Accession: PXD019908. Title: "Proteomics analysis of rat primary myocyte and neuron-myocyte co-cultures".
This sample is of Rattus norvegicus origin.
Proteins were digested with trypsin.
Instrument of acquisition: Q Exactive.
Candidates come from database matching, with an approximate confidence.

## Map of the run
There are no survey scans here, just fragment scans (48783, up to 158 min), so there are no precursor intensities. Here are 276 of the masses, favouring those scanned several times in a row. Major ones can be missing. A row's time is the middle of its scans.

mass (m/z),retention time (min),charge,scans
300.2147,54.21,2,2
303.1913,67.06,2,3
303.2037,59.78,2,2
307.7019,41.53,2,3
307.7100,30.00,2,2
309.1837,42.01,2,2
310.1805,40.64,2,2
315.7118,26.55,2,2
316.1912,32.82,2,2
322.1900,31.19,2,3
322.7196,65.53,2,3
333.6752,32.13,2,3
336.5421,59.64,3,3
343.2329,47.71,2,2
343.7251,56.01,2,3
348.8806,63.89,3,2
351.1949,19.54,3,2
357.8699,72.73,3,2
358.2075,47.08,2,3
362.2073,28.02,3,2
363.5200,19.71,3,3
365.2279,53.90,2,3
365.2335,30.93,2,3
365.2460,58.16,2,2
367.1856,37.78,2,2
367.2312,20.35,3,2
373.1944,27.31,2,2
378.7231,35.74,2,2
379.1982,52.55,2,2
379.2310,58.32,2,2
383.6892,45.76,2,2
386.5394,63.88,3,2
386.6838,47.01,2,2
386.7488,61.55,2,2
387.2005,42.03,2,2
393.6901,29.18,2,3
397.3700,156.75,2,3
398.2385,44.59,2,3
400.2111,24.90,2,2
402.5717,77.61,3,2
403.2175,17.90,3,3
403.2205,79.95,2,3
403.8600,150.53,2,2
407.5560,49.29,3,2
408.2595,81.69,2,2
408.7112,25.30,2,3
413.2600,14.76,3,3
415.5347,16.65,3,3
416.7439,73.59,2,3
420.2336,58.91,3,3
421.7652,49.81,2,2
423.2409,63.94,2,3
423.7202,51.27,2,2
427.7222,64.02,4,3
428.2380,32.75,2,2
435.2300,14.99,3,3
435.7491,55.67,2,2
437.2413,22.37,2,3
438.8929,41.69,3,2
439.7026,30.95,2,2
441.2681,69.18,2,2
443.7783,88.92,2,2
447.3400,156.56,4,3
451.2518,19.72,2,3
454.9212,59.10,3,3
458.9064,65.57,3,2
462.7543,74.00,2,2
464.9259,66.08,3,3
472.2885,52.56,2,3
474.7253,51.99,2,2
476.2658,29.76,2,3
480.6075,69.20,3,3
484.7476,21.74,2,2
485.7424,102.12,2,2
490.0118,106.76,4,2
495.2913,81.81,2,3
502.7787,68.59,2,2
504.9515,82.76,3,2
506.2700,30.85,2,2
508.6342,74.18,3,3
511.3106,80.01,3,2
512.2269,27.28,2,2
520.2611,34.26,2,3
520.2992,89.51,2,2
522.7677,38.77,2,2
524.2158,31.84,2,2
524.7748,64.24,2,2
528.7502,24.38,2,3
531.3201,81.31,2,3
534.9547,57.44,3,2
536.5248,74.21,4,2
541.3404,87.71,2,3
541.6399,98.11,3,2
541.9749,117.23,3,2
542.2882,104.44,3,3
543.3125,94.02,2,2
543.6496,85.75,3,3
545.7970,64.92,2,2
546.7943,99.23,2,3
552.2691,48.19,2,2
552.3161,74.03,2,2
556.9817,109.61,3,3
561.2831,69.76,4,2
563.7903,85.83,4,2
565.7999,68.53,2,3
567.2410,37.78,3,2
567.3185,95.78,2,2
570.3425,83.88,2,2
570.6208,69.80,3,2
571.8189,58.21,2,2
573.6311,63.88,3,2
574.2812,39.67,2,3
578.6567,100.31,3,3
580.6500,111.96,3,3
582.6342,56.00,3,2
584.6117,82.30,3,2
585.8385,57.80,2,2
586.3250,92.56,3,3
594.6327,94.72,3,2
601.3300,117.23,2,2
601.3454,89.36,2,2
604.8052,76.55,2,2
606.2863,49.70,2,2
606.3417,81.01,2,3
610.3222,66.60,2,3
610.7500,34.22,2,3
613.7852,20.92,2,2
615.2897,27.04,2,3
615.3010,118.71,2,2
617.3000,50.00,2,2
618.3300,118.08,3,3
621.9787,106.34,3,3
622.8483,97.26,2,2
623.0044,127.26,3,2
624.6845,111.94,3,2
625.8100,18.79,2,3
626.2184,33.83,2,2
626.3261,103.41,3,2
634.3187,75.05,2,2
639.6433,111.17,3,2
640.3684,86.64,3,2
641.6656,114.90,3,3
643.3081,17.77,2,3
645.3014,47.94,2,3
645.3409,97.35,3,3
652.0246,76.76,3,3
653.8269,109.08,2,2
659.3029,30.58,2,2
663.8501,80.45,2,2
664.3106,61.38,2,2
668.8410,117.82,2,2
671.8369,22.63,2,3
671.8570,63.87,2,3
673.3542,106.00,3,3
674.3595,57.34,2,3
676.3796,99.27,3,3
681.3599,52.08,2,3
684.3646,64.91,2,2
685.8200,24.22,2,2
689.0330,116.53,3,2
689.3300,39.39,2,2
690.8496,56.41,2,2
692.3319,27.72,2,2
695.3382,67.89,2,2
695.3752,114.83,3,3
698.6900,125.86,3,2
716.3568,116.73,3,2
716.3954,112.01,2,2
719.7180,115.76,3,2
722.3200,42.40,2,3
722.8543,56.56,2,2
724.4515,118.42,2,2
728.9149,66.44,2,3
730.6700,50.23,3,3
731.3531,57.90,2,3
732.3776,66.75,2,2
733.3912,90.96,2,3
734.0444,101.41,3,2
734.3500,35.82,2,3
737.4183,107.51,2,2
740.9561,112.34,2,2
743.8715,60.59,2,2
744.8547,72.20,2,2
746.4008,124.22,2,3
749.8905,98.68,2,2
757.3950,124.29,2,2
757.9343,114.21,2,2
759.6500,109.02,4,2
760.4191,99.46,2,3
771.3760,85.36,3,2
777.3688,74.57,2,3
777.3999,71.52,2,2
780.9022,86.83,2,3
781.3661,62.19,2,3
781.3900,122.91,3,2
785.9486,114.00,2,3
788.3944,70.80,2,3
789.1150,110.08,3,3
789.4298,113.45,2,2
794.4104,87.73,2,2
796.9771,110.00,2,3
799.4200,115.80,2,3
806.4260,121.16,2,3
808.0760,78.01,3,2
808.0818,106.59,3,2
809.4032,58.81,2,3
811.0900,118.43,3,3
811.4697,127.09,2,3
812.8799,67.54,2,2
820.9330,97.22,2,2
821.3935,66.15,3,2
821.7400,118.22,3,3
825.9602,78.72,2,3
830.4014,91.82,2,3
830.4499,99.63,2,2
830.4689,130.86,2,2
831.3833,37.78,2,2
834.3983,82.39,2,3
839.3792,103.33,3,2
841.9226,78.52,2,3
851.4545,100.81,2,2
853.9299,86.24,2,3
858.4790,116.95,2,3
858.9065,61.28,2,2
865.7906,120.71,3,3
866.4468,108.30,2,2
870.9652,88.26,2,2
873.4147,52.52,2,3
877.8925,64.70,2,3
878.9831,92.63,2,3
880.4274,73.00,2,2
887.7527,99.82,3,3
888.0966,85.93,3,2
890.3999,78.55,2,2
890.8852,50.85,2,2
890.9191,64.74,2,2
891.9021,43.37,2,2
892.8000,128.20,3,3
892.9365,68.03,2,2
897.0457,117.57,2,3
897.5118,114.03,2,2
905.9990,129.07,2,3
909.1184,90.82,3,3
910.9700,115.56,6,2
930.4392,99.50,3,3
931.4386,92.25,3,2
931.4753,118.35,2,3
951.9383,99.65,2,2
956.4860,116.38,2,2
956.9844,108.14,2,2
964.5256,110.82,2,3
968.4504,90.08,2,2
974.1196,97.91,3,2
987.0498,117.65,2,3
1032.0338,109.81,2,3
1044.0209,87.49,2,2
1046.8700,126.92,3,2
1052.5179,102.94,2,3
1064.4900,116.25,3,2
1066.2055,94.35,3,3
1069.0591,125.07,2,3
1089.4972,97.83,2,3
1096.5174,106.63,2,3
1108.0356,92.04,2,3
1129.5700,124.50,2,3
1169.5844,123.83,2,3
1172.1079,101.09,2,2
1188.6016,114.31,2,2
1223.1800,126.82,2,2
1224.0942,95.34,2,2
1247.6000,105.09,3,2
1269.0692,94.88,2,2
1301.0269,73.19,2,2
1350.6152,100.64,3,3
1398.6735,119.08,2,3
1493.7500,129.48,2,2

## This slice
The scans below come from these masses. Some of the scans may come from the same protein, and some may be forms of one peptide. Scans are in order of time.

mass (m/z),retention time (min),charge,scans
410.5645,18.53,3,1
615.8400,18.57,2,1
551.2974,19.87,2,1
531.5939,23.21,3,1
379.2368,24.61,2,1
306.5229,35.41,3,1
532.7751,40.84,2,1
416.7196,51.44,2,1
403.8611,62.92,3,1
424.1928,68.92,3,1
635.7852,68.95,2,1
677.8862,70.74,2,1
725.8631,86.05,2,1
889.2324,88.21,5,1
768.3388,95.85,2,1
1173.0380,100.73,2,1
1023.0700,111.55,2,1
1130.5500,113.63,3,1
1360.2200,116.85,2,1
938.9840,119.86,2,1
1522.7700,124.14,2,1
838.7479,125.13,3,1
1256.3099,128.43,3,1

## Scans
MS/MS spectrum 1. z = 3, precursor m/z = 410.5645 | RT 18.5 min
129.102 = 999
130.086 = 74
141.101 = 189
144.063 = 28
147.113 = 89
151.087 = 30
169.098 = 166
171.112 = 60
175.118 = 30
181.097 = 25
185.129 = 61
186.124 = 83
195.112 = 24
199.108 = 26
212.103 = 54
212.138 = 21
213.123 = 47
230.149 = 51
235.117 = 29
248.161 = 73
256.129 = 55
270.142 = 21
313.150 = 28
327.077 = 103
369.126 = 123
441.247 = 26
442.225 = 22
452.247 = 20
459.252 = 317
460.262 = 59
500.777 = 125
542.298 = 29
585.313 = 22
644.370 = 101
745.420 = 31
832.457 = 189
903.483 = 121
Annotation:
| m/z | ion |
|---|---|
| 147.113 | y1 |
| 248.161 | y2 |
| 459.252 | y4 |
| 644.370 | y6 |
| 745.420 | y7 |
| 832.457 | y8 |
| 903.483 | y9 |
| 452.247 | y9++ |
| 500.777 | y10++ |
| 230.149 | b2 |
| 542.298 | b11++ |
| 129.102 | y1-H2O |
| 130.086 | y1-NH3 |
| 441.247 | y4-H2O |
| 442.225 | y4-NH3 |
| 212.138 | b2-H2O |
| 213.123 | b2-NH3 |
| 256.129 | int(PAS) |
| 270.142 | int(TPA) |
| 313.150 | int(PNT) |
Assignment: KTPASTGKPNTK
ID confidence: secure, 99%
From: DNA topoisomerase 2 (Top2b, A0A8I5Y7L4)

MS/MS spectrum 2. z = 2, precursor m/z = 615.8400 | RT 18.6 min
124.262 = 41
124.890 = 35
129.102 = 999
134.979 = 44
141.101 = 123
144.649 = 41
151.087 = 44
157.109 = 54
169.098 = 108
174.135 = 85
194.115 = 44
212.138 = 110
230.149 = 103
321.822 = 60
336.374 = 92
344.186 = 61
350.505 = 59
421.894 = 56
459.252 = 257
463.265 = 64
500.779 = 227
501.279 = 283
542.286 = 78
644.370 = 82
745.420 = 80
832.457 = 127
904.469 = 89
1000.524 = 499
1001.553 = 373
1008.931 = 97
Annotation:
| m/z | ion |
|---|---|
| 459.252 | y4 |
| 644.370 | y6 |
| 745.420 | y7 |
| 832.457 | y8 |
| 1000.524 | y10 |
| 500.779 | y10++ |
| 230.149 | b2 |
| 542.286 | b11++ |
| 129.102 | y1-H2O |
| 344.186 | y3-H2O |
| 212.138 | b2-H2O |
| 501.279 | y10++ isotope |
Assignment: KTPASTGKPNTK as its M+1 isotope
ID confidence: secure, 99%
From: DNA topoisomerase 2 (Top2b, A0A8I5Y7L4)

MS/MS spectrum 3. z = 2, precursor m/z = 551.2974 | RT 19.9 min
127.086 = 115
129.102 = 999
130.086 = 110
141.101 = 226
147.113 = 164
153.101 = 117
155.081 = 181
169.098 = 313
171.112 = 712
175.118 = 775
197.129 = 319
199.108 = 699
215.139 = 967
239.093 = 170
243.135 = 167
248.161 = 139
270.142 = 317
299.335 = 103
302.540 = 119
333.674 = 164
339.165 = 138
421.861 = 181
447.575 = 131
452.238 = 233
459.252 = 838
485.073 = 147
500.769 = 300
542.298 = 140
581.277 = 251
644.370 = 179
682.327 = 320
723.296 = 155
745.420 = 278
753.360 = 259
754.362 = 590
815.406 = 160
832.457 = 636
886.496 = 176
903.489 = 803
Against scan 1, this peptide measures about 128.09 Da lighter. The peaks in common include that scan's y1, y2, y4, y6, y7, y8, y9 and y10++.
Annotation:
| m/z | ion |
|---|---|
| 147.113 | y1 |
| 248.161 | y2 |
| 459.252 | y4 |
| 644.370 | y6 |
| 745.420 | y7 |
| 832.457 | y8 |
| 903.489 | y9 |
| 500.769 | y10++ |
| 199.108 | b2 |
| 270.142 | b3 |
| 129.102 | y1-H2O |
| 130.086 | y1-NH3 |
| 339.165 | b4-H2O |
| 171.112 | a2 |
| 542.298 | p-H2O++ |
| 141.101 | int(PA-CO) |
| 169.098 | int(PA) |
Assignment: TPASTGKPNTK
ID confidence: secure, 99%
From: DNA topoisomerase 2 (Top2b, A0A8I5Y7L4)

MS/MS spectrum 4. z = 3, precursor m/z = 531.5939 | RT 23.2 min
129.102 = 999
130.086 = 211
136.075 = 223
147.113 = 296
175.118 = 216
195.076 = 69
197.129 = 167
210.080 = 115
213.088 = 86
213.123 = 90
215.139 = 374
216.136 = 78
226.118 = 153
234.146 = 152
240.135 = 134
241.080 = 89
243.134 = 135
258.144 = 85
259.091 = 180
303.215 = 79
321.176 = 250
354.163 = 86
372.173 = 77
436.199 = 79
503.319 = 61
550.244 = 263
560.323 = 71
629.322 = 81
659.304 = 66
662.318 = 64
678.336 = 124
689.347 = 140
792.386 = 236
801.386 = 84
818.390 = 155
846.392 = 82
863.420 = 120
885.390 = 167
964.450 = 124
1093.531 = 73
Annotation:
| m/z | ion |
|---|---|
| 147.113 | y1 |
| 234.146 | y2 |
| 321.176 | y3 |
| 436.199 | y4 |
| 550.244 | y5 |
| 678.336 | y6 |
| 792.386 | y7 |
| 863.420 | y8 |
| 964.450 | y9 |
| 1093.531 | y10 |
| 258.144 | b2 |
| 629.322 | b5 |
| 801.386 | b7 |
| 129.102 | y1-H2O |
| 130.086 | y1-NH3 |
| 216.136 | y2-H2O |
| 846.392 | y8-NH3 |
| 240.135 | b2-H2O |
| 354.163 | int(EEL-H2O) |
| 372.173 | int(EEL) |
Assignment: KEELETANKNDSSK
ID confidence: secure, 99%
From: DNA topoisomerase 2 (Top2b, A0A8I5Y7L4)

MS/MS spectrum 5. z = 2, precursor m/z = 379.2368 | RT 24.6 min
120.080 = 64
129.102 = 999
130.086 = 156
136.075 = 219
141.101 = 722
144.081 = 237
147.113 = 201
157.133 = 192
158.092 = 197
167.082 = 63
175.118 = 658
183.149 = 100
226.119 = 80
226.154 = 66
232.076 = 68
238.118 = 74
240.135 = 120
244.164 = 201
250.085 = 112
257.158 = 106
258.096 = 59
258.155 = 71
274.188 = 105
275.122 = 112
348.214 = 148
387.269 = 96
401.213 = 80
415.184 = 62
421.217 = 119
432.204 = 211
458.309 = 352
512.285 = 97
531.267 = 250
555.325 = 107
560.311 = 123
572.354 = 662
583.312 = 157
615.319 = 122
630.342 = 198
Annotation:
| m/z | ion |
|---|---|
| 147.113 | y1 |
| 244.164 | y2 |
| 572.354 | y5 |
| 257.158 | b3 |
| 129.102 | y1-H2O |
| 130.086 | y1-NH3 |
| 226.154 | y2-H2O |
| 555.325 | y5-NH3 |
| 240.135 | b3-NH3 |
Assignment: KGARTPK
ID confidence: uncertain, 55%
From: Roundabout homolog 1 (Robo1, O55005), if the peptide is right

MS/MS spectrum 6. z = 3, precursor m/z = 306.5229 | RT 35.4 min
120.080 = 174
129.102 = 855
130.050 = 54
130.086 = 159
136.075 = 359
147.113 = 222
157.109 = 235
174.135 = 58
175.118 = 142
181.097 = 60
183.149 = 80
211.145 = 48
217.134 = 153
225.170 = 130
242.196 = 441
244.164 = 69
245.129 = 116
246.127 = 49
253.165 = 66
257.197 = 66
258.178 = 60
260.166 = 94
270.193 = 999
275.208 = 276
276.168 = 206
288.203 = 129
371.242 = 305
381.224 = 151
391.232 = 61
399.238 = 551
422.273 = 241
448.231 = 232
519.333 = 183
Annotation:
| m/z | ion |
|---|---|
| 147.113 | y1 |
| 275.208 | y2 |
| 422.273 | y3 |
| 519.333 | y4 |
| 260.166 | y4++ |
| 381.224 | y6++ |
| 270.193 | b2 |
| 399.238 | b3 |
| 129.102 | y1-H2O |
| 130.086 | y1-NH3 |
| 257.197 | y2-H2O |
| 258.178 | y2-NH3 |
| 253.165 | b2-NH3 |
| 242.196 | a2 |
| 371.242 | a3 |
| 217.134 | int(PF-CO) |
| 245.129 | int(PF) |
| 276.168 | int(FK) |
| 120.080 | imm(F) |
Assignment: RLEPFKK
ID confidence: secure, 99%
From: Xanthine dehydrogenase/oxidase (Xdh, P22985)

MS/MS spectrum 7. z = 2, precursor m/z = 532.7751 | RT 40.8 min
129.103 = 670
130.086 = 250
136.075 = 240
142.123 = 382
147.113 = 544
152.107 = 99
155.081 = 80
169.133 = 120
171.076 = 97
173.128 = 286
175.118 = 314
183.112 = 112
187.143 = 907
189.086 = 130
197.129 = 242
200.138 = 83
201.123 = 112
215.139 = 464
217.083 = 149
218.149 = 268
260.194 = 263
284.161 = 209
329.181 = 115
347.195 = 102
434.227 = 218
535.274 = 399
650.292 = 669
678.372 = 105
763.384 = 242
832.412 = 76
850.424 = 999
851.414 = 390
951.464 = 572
Annotation:
| m/z | ion |
|---|---|
| 147.113 | y1 |
| 218.149 | y2 |
| 347.195 | y3 |
| 434.227 | y4 |
| 535.274 | y5 |
| 650.292 | y6 |
| 763.384 | y7 |
| 850.424 | y8 |
| 951.464 | y9 |
| 215.139 | b2 |
| 129.103 | y1-H2O |
| 130.086 | y1-NH3 |
| 200.138 | y2-H2O |
| 201.123 | y2-NH3 |
| 329.181 | y3-H2O |
| 832.412 | y8-H2O |
| 197.129 | b2-H2O |
| 284.161 | b3-H2O |
| 187.143 | a2 |
| 171.076 | int(TS-H2O) |
| 189.086 | int(TS) |
| 217.083 | int(DT) |
Assignment: ITSIDTSEAK
ID confidence: secure, 99%
From: Xanthine dehydrogenase/oxidase (Xdh, P22985)

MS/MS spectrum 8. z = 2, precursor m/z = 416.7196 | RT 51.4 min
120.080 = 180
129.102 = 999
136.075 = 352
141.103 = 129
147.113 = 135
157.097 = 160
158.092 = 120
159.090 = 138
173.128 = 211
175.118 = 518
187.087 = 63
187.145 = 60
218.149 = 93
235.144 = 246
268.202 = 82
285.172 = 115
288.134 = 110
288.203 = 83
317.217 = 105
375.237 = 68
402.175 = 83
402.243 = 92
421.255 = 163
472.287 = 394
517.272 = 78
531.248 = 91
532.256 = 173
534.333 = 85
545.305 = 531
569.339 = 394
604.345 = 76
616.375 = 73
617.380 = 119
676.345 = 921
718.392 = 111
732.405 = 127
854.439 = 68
Annotation:
| m/z | ion |
|---|---|
| 175.118 | y1 |
| 288.203 | y2 |
| 545.305 | y4 |
| 676.345 | y5 |
| 157.097 | b2 |
| 288.134 | b3 |
| 158.092 | y1-NH3 |
| 129.102 | a2 |
Assignment: GVMEQLR
ID confidence: favoured, 75%
From: Xanthine dehydrogenase/oxidase (Xdh, P22985), if the peptide is right

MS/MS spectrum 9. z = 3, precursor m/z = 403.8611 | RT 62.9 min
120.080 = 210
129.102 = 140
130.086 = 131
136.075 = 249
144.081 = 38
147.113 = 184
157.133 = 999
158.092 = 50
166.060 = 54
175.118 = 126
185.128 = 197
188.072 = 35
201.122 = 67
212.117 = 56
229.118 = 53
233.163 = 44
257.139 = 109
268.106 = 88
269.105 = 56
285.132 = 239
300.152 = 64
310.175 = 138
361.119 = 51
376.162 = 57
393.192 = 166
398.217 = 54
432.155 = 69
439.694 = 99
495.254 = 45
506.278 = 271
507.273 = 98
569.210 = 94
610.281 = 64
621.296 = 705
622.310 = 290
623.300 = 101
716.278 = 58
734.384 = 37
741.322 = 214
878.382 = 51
Annotation:
| m/z | ion |
|---|---|
| 147.113 | y1 |
| 310.175 | y2 |
| 495.254 | y4 |
| 610.281 | y5 |
| 741.322 | y6 |
| 878.382 | y7 |
| 439.694 | y7++ |
| 185.128 | b2 |
| 129.102 | y1-H2O |
| 130.086 | y1-NH3 |
| 157.133 | a2 |
| 257.139 | int(FH-CO) |
| 269.105 | int(HM) |
| 285.132 | int(FH) |
| 361.119 | int(MDN) |
| 398.217 | int(LFH) |
| 432.155 | int(MDNA) |
| 120.080 | imm(F) |
| 136.075 | imm(Y) |
Assignment: ALFHMDNAYK
ID confidence: secure, 99%
From: Xanthine dehydrogenase/oxidase (Xdh, P22985)

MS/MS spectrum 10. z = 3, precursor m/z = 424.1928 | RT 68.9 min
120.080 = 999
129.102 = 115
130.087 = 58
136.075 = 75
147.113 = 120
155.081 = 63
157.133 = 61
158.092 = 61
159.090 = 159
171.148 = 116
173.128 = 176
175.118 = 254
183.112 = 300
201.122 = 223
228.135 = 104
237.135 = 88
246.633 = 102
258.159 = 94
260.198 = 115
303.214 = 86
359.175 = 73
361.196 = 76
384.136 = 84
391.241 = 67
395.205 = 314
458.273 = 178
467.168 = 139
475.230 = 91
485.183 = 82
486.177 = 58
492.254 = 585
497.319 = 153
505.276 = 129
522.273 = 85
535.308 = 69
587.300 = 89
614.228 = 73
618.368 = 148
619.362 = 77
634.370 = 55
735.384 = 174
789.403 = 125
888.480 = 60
Annotation:
| m/z | ion |
|---|---|
| 175.118 | y1 |
| 395.205 | y3 |
| 492.254 | y4 |
| 246.633 | y4++ |
| 384.136 | b3 |
| 485.183 | b4 |
| 158.092 | y1-NH3 |
| 475.230 | y4-NH3 |
| 467.168 | b4-H2O |
| 155.081 | int(PG) |
| 120.080 | imm(F) |
| 136.075 | imm(Y) |
Assignment: MDHTFFPGYR
ID confidence: secure, 99%
From: Xanthine dehydrogenase/oxidase (Xdh, P22985)

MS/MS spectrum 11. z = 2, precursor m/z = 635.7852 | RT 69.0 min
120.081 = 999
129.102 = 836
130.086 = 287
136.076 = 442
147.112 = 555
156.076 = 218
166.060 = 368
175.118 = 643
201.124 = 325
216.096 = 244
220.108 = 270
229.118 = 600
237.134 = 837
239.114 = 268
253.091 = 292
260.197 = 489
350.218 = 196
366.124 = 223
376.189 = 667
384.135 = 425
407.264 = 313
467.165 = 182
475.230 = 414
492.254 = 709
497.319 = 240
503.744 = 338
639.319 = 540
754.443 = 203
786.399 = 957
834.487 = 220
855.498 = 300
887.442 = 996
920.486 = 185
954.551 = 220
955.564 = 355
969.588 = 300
The same neutral mass as scan 10, in a different charge state and at about the same time. Shared peaks include scan 10's b3, y1 and y4.
Annotation:
| m/z | ion |
|---|---|
| 175.118 | y1 |
| 492.254 | y4 |
| 639.319 | y5 |
| 786.399 | y6 |
| 887.442 | y7 |
| 384.135 | b3 |
| 475.230 | y4-NH3 |
| 503.744 | y8-H2O++ |
| 366.124 | b3-H2O |
| 467.165 | b4-H2O |
| 239.114 | int(HT) |
| 253.091 | int(DH) |
| 120.081 | imm(F) |
| 136.076 | imm(Y) |
Assignment: MDHTFFPGYR
ID confidence: secure, 99%
From: Xanthine dehydrogenase/oxidase (Xdh, P22985)

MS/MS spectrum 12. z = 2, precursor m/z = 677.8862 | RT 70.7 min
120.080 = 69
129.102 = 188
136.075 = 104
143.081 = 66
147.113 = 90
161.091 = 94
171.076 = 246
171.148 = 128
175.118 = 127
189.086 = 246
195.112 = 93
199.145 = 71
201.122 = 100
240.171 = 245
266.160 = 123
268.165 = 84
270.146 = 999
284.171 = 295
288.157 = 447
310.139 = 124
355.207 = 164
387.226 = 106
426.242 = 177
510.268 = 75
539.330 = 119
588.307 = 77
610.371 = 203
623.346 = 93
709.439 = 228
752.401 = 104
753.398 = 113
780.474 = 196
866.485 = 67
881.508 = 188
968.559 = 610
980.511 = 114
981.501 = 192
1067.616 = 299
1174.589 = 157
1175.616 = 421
Annotation:
| m/z | ion |
|---|---|
| 147.113 | y1 |
| 284.171 | y2 |
| 355.207 | y3 |
| 426.242 | y4 |
| 539.330 | y5 |
| 610.371 | y6 |
| 709.439 | y7 |
| 780.474 | y8 |
| 881.508 | y9 |
| 968.559 | y10 |
| 1067.616 | y11 |
| 189.086 | b2 |
| 288.157 | b3 |
| 387.226 | b4 |
| 129.102 | y1-H2O |
| 266.160 | y2-H2O |
| 171.076 | b2-H2O |
| 270.146 | b3-H2O |
| 161.091 | a2 |
| 143.081 | int(AA) |
| 171.148 | int(VV-CO) |
| 199.145 | int(VV) |
| 201.122 | int(TV) |
Assignment: STVVSTAVALAAHK
ID confidence: secure, 99%
From: a variant or close relative of Xanthine dehydrogenase/oxidase (Xdh, P22985)

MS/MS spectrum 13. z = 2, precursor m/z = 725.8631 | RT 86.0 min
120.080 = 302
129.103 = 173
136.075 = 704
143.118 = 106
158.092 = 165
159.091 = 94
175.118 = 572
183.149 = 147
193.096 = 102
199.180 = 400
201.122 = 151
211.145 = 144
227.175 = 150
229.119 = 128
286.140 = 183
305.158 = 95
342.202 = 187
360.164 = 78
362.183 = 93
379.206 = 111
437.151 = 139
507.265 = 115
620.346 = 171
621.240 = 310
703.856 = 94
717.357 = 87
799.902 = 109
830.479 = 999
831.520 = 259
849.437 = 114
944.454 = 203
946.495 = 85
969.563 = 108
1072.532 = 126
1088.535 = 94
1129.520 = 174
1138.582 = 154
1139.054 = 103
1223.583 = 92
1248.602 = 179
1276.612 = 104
Annotation:
| m/z | ion |
|---|---|
| 175.118 | y1 |
| 379.206 | y3 |
| 507.265 | y4 |
| 620.346 | y5 |
| 830.479 | y7 |
| 621.240 | b5 |
| 944.454 | b8 |
| 1072.532 | b9 |
| 1276.612 | b11 |
| 158.092 | y1-NH3 |
| 305.158 | y2-NH3 |
| 362.183 | y3-NH3 |
| 969.563 | y8-NH3 |
| 717.357 | p-NH3++ |
| 183.149 | int(PI-CO) |
| 199.180 | int(IL-CO) |
| 211.145 | int(PI) |
| 227.175 | int(IL) |
| 120.080 | imm(F) |
| 136.075 | imm(Y) |
Assignment: C[+39.9949]TGYRPILQGFR
ID confidence: outside chance, 35%
From: Xanthine dehydrogenase/oxidase (Xdh, P22985), if the peptide is right

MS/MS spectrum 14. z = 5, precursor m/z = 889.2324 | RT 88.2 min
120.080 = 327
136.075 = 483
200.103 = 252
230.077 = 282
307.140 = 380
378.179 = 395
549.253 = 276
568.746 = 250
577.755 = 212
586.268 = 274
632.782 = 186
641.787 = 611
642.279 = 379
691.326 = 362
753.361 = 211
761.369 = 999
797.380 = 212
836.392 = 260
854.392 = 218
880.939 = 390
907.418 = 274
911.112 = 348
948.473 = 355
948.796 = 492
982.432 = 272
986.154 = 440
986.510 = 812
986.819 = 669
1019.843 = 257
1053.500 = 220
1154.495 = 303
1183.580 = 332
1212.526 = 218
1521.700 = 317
Annotation: no ion series assigned
Assignment: no peptide assigned

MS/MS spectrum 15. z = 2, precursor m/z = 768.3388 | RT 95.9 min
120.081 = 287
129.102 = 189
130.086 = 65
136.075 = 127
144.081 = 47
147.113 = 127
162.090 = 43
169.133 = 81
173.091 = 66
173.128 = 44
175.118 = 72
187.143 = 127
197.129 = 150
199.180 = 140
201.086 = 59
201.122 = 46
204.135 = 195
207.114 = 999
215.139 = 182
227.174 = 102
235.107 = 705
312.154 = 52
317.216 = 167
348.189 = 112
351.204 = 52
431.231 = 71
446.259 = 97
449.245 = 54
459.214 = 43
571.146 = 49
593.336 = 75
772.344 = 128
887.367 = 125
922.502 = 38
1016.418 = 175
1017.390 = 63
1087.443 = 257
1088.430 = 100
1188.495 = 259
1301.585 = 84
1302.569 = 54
Annotation: no ion series assigned
Assignment: not identified

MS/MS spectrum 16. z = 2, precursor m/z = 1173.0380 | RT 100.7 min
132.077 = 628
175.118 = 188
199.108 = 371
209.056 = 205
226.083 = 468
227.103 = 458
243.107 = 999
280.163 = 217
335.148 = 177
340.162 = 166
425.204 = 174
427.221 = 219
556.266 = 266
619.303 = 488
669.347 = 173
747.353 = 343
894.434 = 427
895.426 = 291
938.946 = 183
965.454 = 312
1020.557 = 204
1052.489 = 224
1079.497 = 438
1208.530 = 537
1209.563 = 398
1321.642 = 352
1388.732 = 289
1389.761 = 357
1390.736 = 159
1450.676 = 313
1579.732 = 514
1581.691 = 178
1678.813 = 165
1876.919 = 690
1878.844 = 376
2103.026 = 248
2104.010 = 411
Annotation:
| m/z | ion |
|---|---|
| 175.118 | y1 |
| 335.148 | y2 |
| 619.303 | y5 |
| 747.353 | y6 |
| 894.434 | y7 |
| 965.454 | y8 |
| 1079.497 | y9 |
| 1208.530 | y10 |
| 1321.642 | y11 |
| 1450.676 | y12 |
| 1579.732 | y13 |
| 1678.813 | y14 |
| 1876.919 | y16 |
| 938.946 | y16++ |
| 243.107 | b2 |
| 340.162 | b3 |
| 895.426 | b8 |
| 226.083 | b2-NH3 |
| 1581.691 | b14-NH3 |
| 199.108 | int(PT) |
| 227.103 | int(PE) |
| 425.204 | int(PEPT) |
| 427.221 | int(EPTV) |
| 669.347 | int(PTVEEI) |
Assignment: NQPEPTVEEIENAFQGNLC[+57.0215]R
ID confidence: secure, 99%
From: Xanthine dehydrogenase/oxidase (Xdh, P22985)

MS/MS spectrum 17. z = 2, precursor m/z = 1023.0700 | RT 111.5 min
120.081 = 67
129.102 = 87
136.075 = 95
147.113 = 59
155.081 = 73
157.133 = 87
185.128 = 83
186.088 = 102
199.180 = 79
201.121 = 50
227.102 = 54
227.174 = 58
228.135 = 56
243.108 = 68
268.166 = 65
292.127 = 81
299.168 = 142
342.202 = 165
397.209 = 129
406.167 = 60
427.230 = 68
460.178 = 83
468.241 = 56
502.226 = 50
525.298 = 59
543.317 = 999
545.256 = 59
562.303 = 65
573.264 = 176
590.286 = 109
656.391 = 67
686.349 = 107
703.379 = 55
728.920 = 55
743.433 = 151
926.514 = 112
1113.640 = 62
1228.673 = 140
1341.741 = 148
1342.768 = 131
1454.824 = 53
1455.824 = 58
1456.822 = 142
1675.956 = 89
Annotation: no ion series assigned
Assignment: unknown

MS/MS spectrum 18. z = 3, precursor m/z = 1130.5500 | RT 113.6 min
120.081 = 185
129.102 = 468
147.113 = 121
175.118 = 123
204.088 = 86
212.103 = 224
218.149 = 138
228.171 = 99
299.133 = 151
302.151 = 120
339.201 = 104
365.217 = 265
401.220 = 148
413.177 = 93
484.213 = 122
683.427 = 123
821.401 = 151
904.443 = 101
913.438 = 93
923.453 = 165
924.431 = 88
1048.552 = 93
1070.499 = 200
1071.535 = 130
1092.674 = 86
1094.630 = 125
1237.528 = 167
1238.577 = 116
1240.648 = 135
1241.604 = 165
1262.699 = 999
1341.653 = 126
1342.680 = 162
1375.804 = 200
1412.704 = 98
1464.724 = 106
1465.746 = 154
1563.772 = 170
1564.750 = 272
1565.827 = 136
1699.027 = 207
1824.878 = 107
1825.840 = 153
Annotation:
| m/z | ion |
|---|---|
| 147.113 | y1 |
| 218.149 | y2 |
| 365.217 | y3 |
| 923.453 | y8 |
| 1070.499 | y9 |
| 1341.653 | y12 |
| 1412.704 | y13 |
| 1825.840 | y17 |
| 913.438 | y17++ |
| 228.171 | b2 |
| 1048.552 | b9 |
| 1464.724 | b13 |
| 1563.772 | b14 |
| 129.102 | y1-H2O |
| 904.443 | y17-H2O++ |
| 302.151 | int(PGF) |
| 120.081 | imm(F) |
Assignment: KVPGFVC[+57.0215]FLTAEDVPN[+0.9840]SNATGLFNDETVFAK as its M+1 isotope
ID confidence: uncertain, 45%
Alternatives: KVPGFVC[+57.0215]FLTAEDVPNSN[+0.9840]ATGLFNDETVFAK as its M+1 isotope (outside chance, 35%); KVPGFVC[+57.0215]FLTAEDVPNSNATGLFNDETVFAK as its M+2 isotope (outside chance, 5%)
From: Xanthine dehydrogenase/oxidase (Xdh, P22985)

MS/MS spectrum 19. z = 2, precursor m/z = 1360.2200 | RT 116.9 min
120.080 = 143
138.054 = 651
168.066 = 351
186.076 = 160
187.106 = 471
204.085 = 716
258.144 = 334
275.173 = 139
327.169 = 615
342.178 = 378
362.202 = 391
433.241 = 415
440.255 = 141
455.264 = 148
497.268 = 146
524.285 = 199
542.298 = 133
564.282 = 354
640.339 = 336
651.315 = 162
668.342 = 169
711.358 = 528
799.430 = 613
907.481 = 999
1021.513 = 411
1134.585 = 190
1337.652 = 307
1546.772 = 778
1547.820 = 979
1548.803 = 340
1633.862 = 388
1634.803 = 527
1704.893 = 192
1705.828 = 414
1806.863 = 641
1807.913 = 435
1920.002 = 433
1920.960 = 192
Annotation:
| m/z | ion |
|---|---|
| 275.173 | y3 |
| 362.202 | y4 |
| 433.241 | y5 |
| 564.282 | y6 |
| 711.358 | y7 |
| 907.481 | y9 |
| 1021.513 | y10 |
| 1134.585 | y11 |
| 1546.772 | y15 |
| 1704.893 | y17 |
| 187.106 | b2 |
| 258.144 | b3 |
| 799.430 | b9 |
| 327.169 | b4-H2O |
| 440.255 | b5-H2O |
| 497.268 | b6-H2O |
| 668.342 | b8-H2O |
| 342.178 | int(IGGN) |
| 120.080 | imm(F) |
Assignment: SVASIGGNIITASPISDLNPVFMASGAK as its M+2 isotope
ID confidence: probable, 85%
From: Xanthine dehydrogenase/oxidase (Xdh, P22985)

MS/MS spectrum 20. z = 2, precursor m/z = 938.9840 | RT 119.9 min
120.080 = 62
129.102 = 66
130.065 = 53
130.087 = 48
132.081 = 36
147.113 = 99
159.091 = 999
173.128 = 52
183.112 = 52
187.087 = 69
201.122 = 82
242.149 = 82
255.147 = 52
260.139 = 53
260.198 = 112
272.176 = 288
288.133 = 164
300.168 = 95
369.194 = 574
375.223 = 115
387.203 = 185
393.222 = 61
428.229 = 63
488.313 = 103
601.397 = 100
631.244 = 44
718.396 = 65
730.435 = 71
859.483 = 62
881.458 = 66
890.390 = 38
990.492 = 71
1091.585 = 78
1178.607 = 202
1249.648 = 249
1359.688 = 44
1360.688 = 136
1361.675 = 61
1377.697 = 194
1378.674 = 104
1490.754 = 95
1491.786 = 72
Annotation:
| m/z | ion |
|---|---|
| 147.113 | y1 |
| 260.198 | y2 |
| 375.223 | y3 |
| 488.313 | y4 |
| 601.397 | y5 |
| 730.435 | y6 |
| 859.483 | y7 |
| 1091.585 | y9 |
| 1178.607 | y10 |
| 1249.648 | y11 |
| 1377.697 | y12 |
| 1490.754 | y13 |
| 201.122 | b2 |
| 387.203 | b3 |
| 129.102 | y1-H2O |
| 130.087 | y1-NH3 |
| 1359.688 | y12-H2O |
| 1360.688 | y12-NH3 |
| 183.112 | b2-H2O |
| 369.194 | b3-H2O |
| 173.128 | a2 |
| 242.149 | int(IQ) |
| 260.139 | int(TW-CO) |
| 288.133 | int(TW) |
| 428.229 | int(WIQ) |
| 159.091 | imm(W) |
Assignment: VTWIQASTMEELLDLK
ID confidence: secure, 99%
From: Xanthine dehydrogenase/oxidase (Xdh, P22985)

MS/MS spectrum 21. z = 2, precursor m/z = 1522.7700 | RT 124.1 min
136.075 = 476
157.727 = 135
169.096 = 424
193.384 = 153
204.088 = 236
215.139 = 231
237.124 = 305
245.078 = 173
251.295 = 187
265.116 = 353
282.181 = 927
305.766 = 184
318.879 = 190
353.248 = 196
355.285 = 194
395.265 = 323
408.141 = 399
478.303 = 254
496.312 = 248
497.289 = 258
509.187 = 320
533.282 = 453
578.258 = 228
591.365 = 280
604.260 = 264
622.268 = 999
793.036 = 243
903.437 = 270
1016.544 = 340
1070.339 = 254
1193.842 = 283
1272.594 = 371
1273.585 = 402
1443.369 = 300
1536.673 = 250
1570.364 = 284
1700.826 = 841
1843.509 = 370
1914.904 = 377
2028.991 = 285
Annotation:
| m/z | ion |
|---|---|
| 533.282 | y5 |
| 1273.585 | y11 |
| 1914.904 | y17 |
| 215.139 | b2 |
| 622.268 | b5 |
| 903.437 | b8 |
| 1016.544 | b9 |
| 604.260 | b5-H2O |
| 282.181 | int(LPA) |
| 395.265 | int(LPAI) |
| 408.141 | int(YED) |
| 496.312 | int(PAIIT) |
| 509.187 | int(TYED) |
| 136.075 | imm(Y) |
Assignment: ITYEDLPAIITIQDAINNN[+0.9840]SFYGSEIK as its M+1 isotope
ID confidence: outside chance, 15%
Alternatives: ITYEDLPAIITIQDAINN[+0.9840]NSFYGSEIK as its M+1 isotope (outside chance, 15%); ITYEDLPAIITIQ[+0.9840]DAINNNSFYGSEIK as its M+1 isotope (outside chance, 10%); ITYEDLPAIITIQDAIN[+0.9840]NNSFYGSEIK as its M+1 isotope (outside chance, 10%)
From: Xanthine dehydrogenase/oxidase (Xdh, P22985), if the peptide is right

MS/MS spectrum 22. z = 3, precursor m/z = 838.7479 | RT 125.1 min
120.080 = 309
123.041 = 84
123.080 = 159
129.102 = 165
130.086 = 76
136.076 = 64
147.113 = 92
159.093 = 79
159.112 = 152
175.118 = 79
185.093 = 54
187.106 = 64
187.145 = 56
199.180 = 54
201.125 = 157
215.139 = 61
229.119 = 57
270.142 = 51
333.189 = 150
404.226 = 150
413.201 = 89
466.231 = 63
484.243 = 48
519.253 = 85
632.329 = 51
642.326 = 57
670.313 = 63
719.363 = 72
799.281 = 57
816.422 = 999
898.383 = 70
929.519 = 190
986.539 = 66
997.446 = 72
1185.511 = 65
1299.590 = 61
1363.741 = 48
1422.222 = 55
Annotation:
| m/z | ion |
|---|---|
| 147.113 | y1 |
| 333.189 | y2 |
| 404.226 | y3 |
| 519.253 | y4 |
| 632.329 | y5 |
| 719.363 | y6 |
| 816.422 | y7 |
| 929.519 | y8 |
| 187.106 | b2 |
| 898.383 | b8 |
| 997.446 | b9 |
| 1185.511 | b11 |
| 129.102 | y1-H2O |
| 130.086 | y1-NH3 |
| 159.112 | a2 |
| 185.093 | int(PS) |
| 229.119 | int(LD) |
| 413.201 | int(PSLD) |
| 670.313 | int(PSLDAW) |
| 159.093 | imm(W) |
Assignment: VSDGDTWHVMGLSSLLPSLDAWK
ID confidence: secure, 99%
From: D-3-phosphoglycerate dehydrogenase (Phgdh, O08651)

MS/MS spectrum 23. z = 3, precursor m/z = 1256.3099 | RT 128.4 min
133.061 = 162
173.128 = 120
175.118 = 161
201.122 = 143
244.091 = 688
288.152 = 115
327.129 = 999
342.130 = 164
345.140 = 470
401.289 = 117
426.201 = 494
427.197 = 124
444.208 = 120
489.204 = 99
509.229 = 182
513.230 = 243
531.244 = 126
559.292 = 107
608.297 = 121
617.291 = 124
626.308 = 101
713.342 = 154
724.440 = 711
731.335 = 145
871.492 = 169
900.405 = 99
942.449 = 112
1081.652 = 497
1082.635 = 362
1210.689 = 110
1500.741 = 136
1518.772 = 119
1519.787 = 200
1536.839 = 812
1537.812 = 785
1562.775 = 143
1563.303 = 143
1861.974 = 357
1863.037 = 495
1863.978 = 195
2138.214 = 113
Annotation:
| m/z | ion |
|---|---|
| 175.118 | y1 |
| 401.289 | y3 |
| 724.440 | y6 |
| 871.492 | y7 |
| 1081.652 | y9 |
| 1210.689 | y10 |
| 1536.839 | y13 |
| 1861.974 | y16 |
| 1518.772 | y26++ |
| 244.091 | b2 |
| 345.140 | b3 |
| 444.208 | b4 |
| 531.244 | b5 |
| 1519.787 | y13-NH3 |
| 327.129 | b3-H2O |
| 426.201 | b4-H2O |
| 513.230 | b5-H2O |
| 626.308 | b6-H2O |
| 713.342 | b7-H2O |
| 173.128 | int(TV-CO) |
| 201.122 | int(TV) |
| 288.152 | int(TVS) |
| 342.130 | int(PED) |
| 617.291 | int(PEDFK) |
Assignment: DQTVSLSPSLFNPEDFKPLDPTQEPIFPPELLR
ID confidence: probable, 90%
From: Xanthine dehydrogenase/oxidase (Xdh, P22985)

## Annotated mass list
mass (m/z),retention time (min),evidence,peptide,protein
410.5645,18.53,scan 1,KTPASTGKPNTK,Top2b
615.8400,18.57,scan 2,KTPASTGKPNTK as its M+1 isotope,Top2b
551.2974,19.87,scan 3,TPASTGKPNTK,Top2b
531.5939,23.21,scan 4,KEELETANKNDSSK,Top2b
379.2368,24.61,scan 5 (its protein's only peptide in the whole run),KGARTPK (uncertain),"Robo1, if the peptide is right (rests on one peptide)"
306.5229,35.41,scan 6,RLEPFKK,Xdh
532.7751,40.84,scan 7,ITSIDTSEAK,Xdh
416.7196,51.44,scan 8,GVMEQLR (uncertain),"Xdh, if the peptide is right"
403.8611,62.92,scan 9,ALFHMDNAYK,Xdh
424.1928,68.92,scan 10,MDHTFFPGYR,Xdh
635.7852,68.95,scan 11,MDHTFFPGYR,Xdh
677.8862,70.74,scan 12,STVVSTAVALAAHK,a variant or close relative of Xdh
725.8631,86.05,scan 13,C[+39.9949]TGYRPILQGFR (only a guess),"Xdh, if the peptide is right"
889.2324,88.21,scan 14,unlabelled,-
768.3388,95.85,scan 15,unlabelled,-
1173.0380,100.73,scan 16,NQPEPTVEEIENAFQGNLC[+57.0215]R,Xdh
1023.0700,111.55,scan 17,unlabelled,-
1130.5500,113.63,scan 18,KVPGFVC[+57.0215]FLTAEDVPN[+0.9840]SNATGLFNDETVFAK as its M+1 isotope (uncertain),Xdh
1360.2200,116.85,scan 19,SVASIGGNIITASPISDLNPVFMASGAK as its M+2 isotope,Xdh
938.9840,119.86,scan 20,VTWIQASTMEELLDLK,Xdh
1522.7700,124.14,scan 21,ITYEDLPAIITIQDAINNN[+0.9840]SFYGSEIK as its M+1 isotope (only a guess),"Xdh, if the peptide is right"
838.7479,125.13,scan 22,VSDGDTWHVMGLSSLLPSLDAWK,Phgdh
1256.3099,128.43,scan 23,DQTVSLSPSLFNPEDFKPLDPTQEPIFPPELLR,Xdh

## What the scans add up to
- Scans 1, 2, 3 and 4: 3 peptides of DNA topoisomerase 2 (Top2b, A0A8I5Y7L4). These scans cover residues 22-35 and 1304-1315 of its 1614 residues.
- Scans 6, 7, 9, 10, 11, 12, 16, 18, 19, 20 and 23: 10 peptides of Xanthine dehydrogenase/oxidase (Xdh, P22985) or of its close relatives. Scans 8, 13 and 21 may belong here too.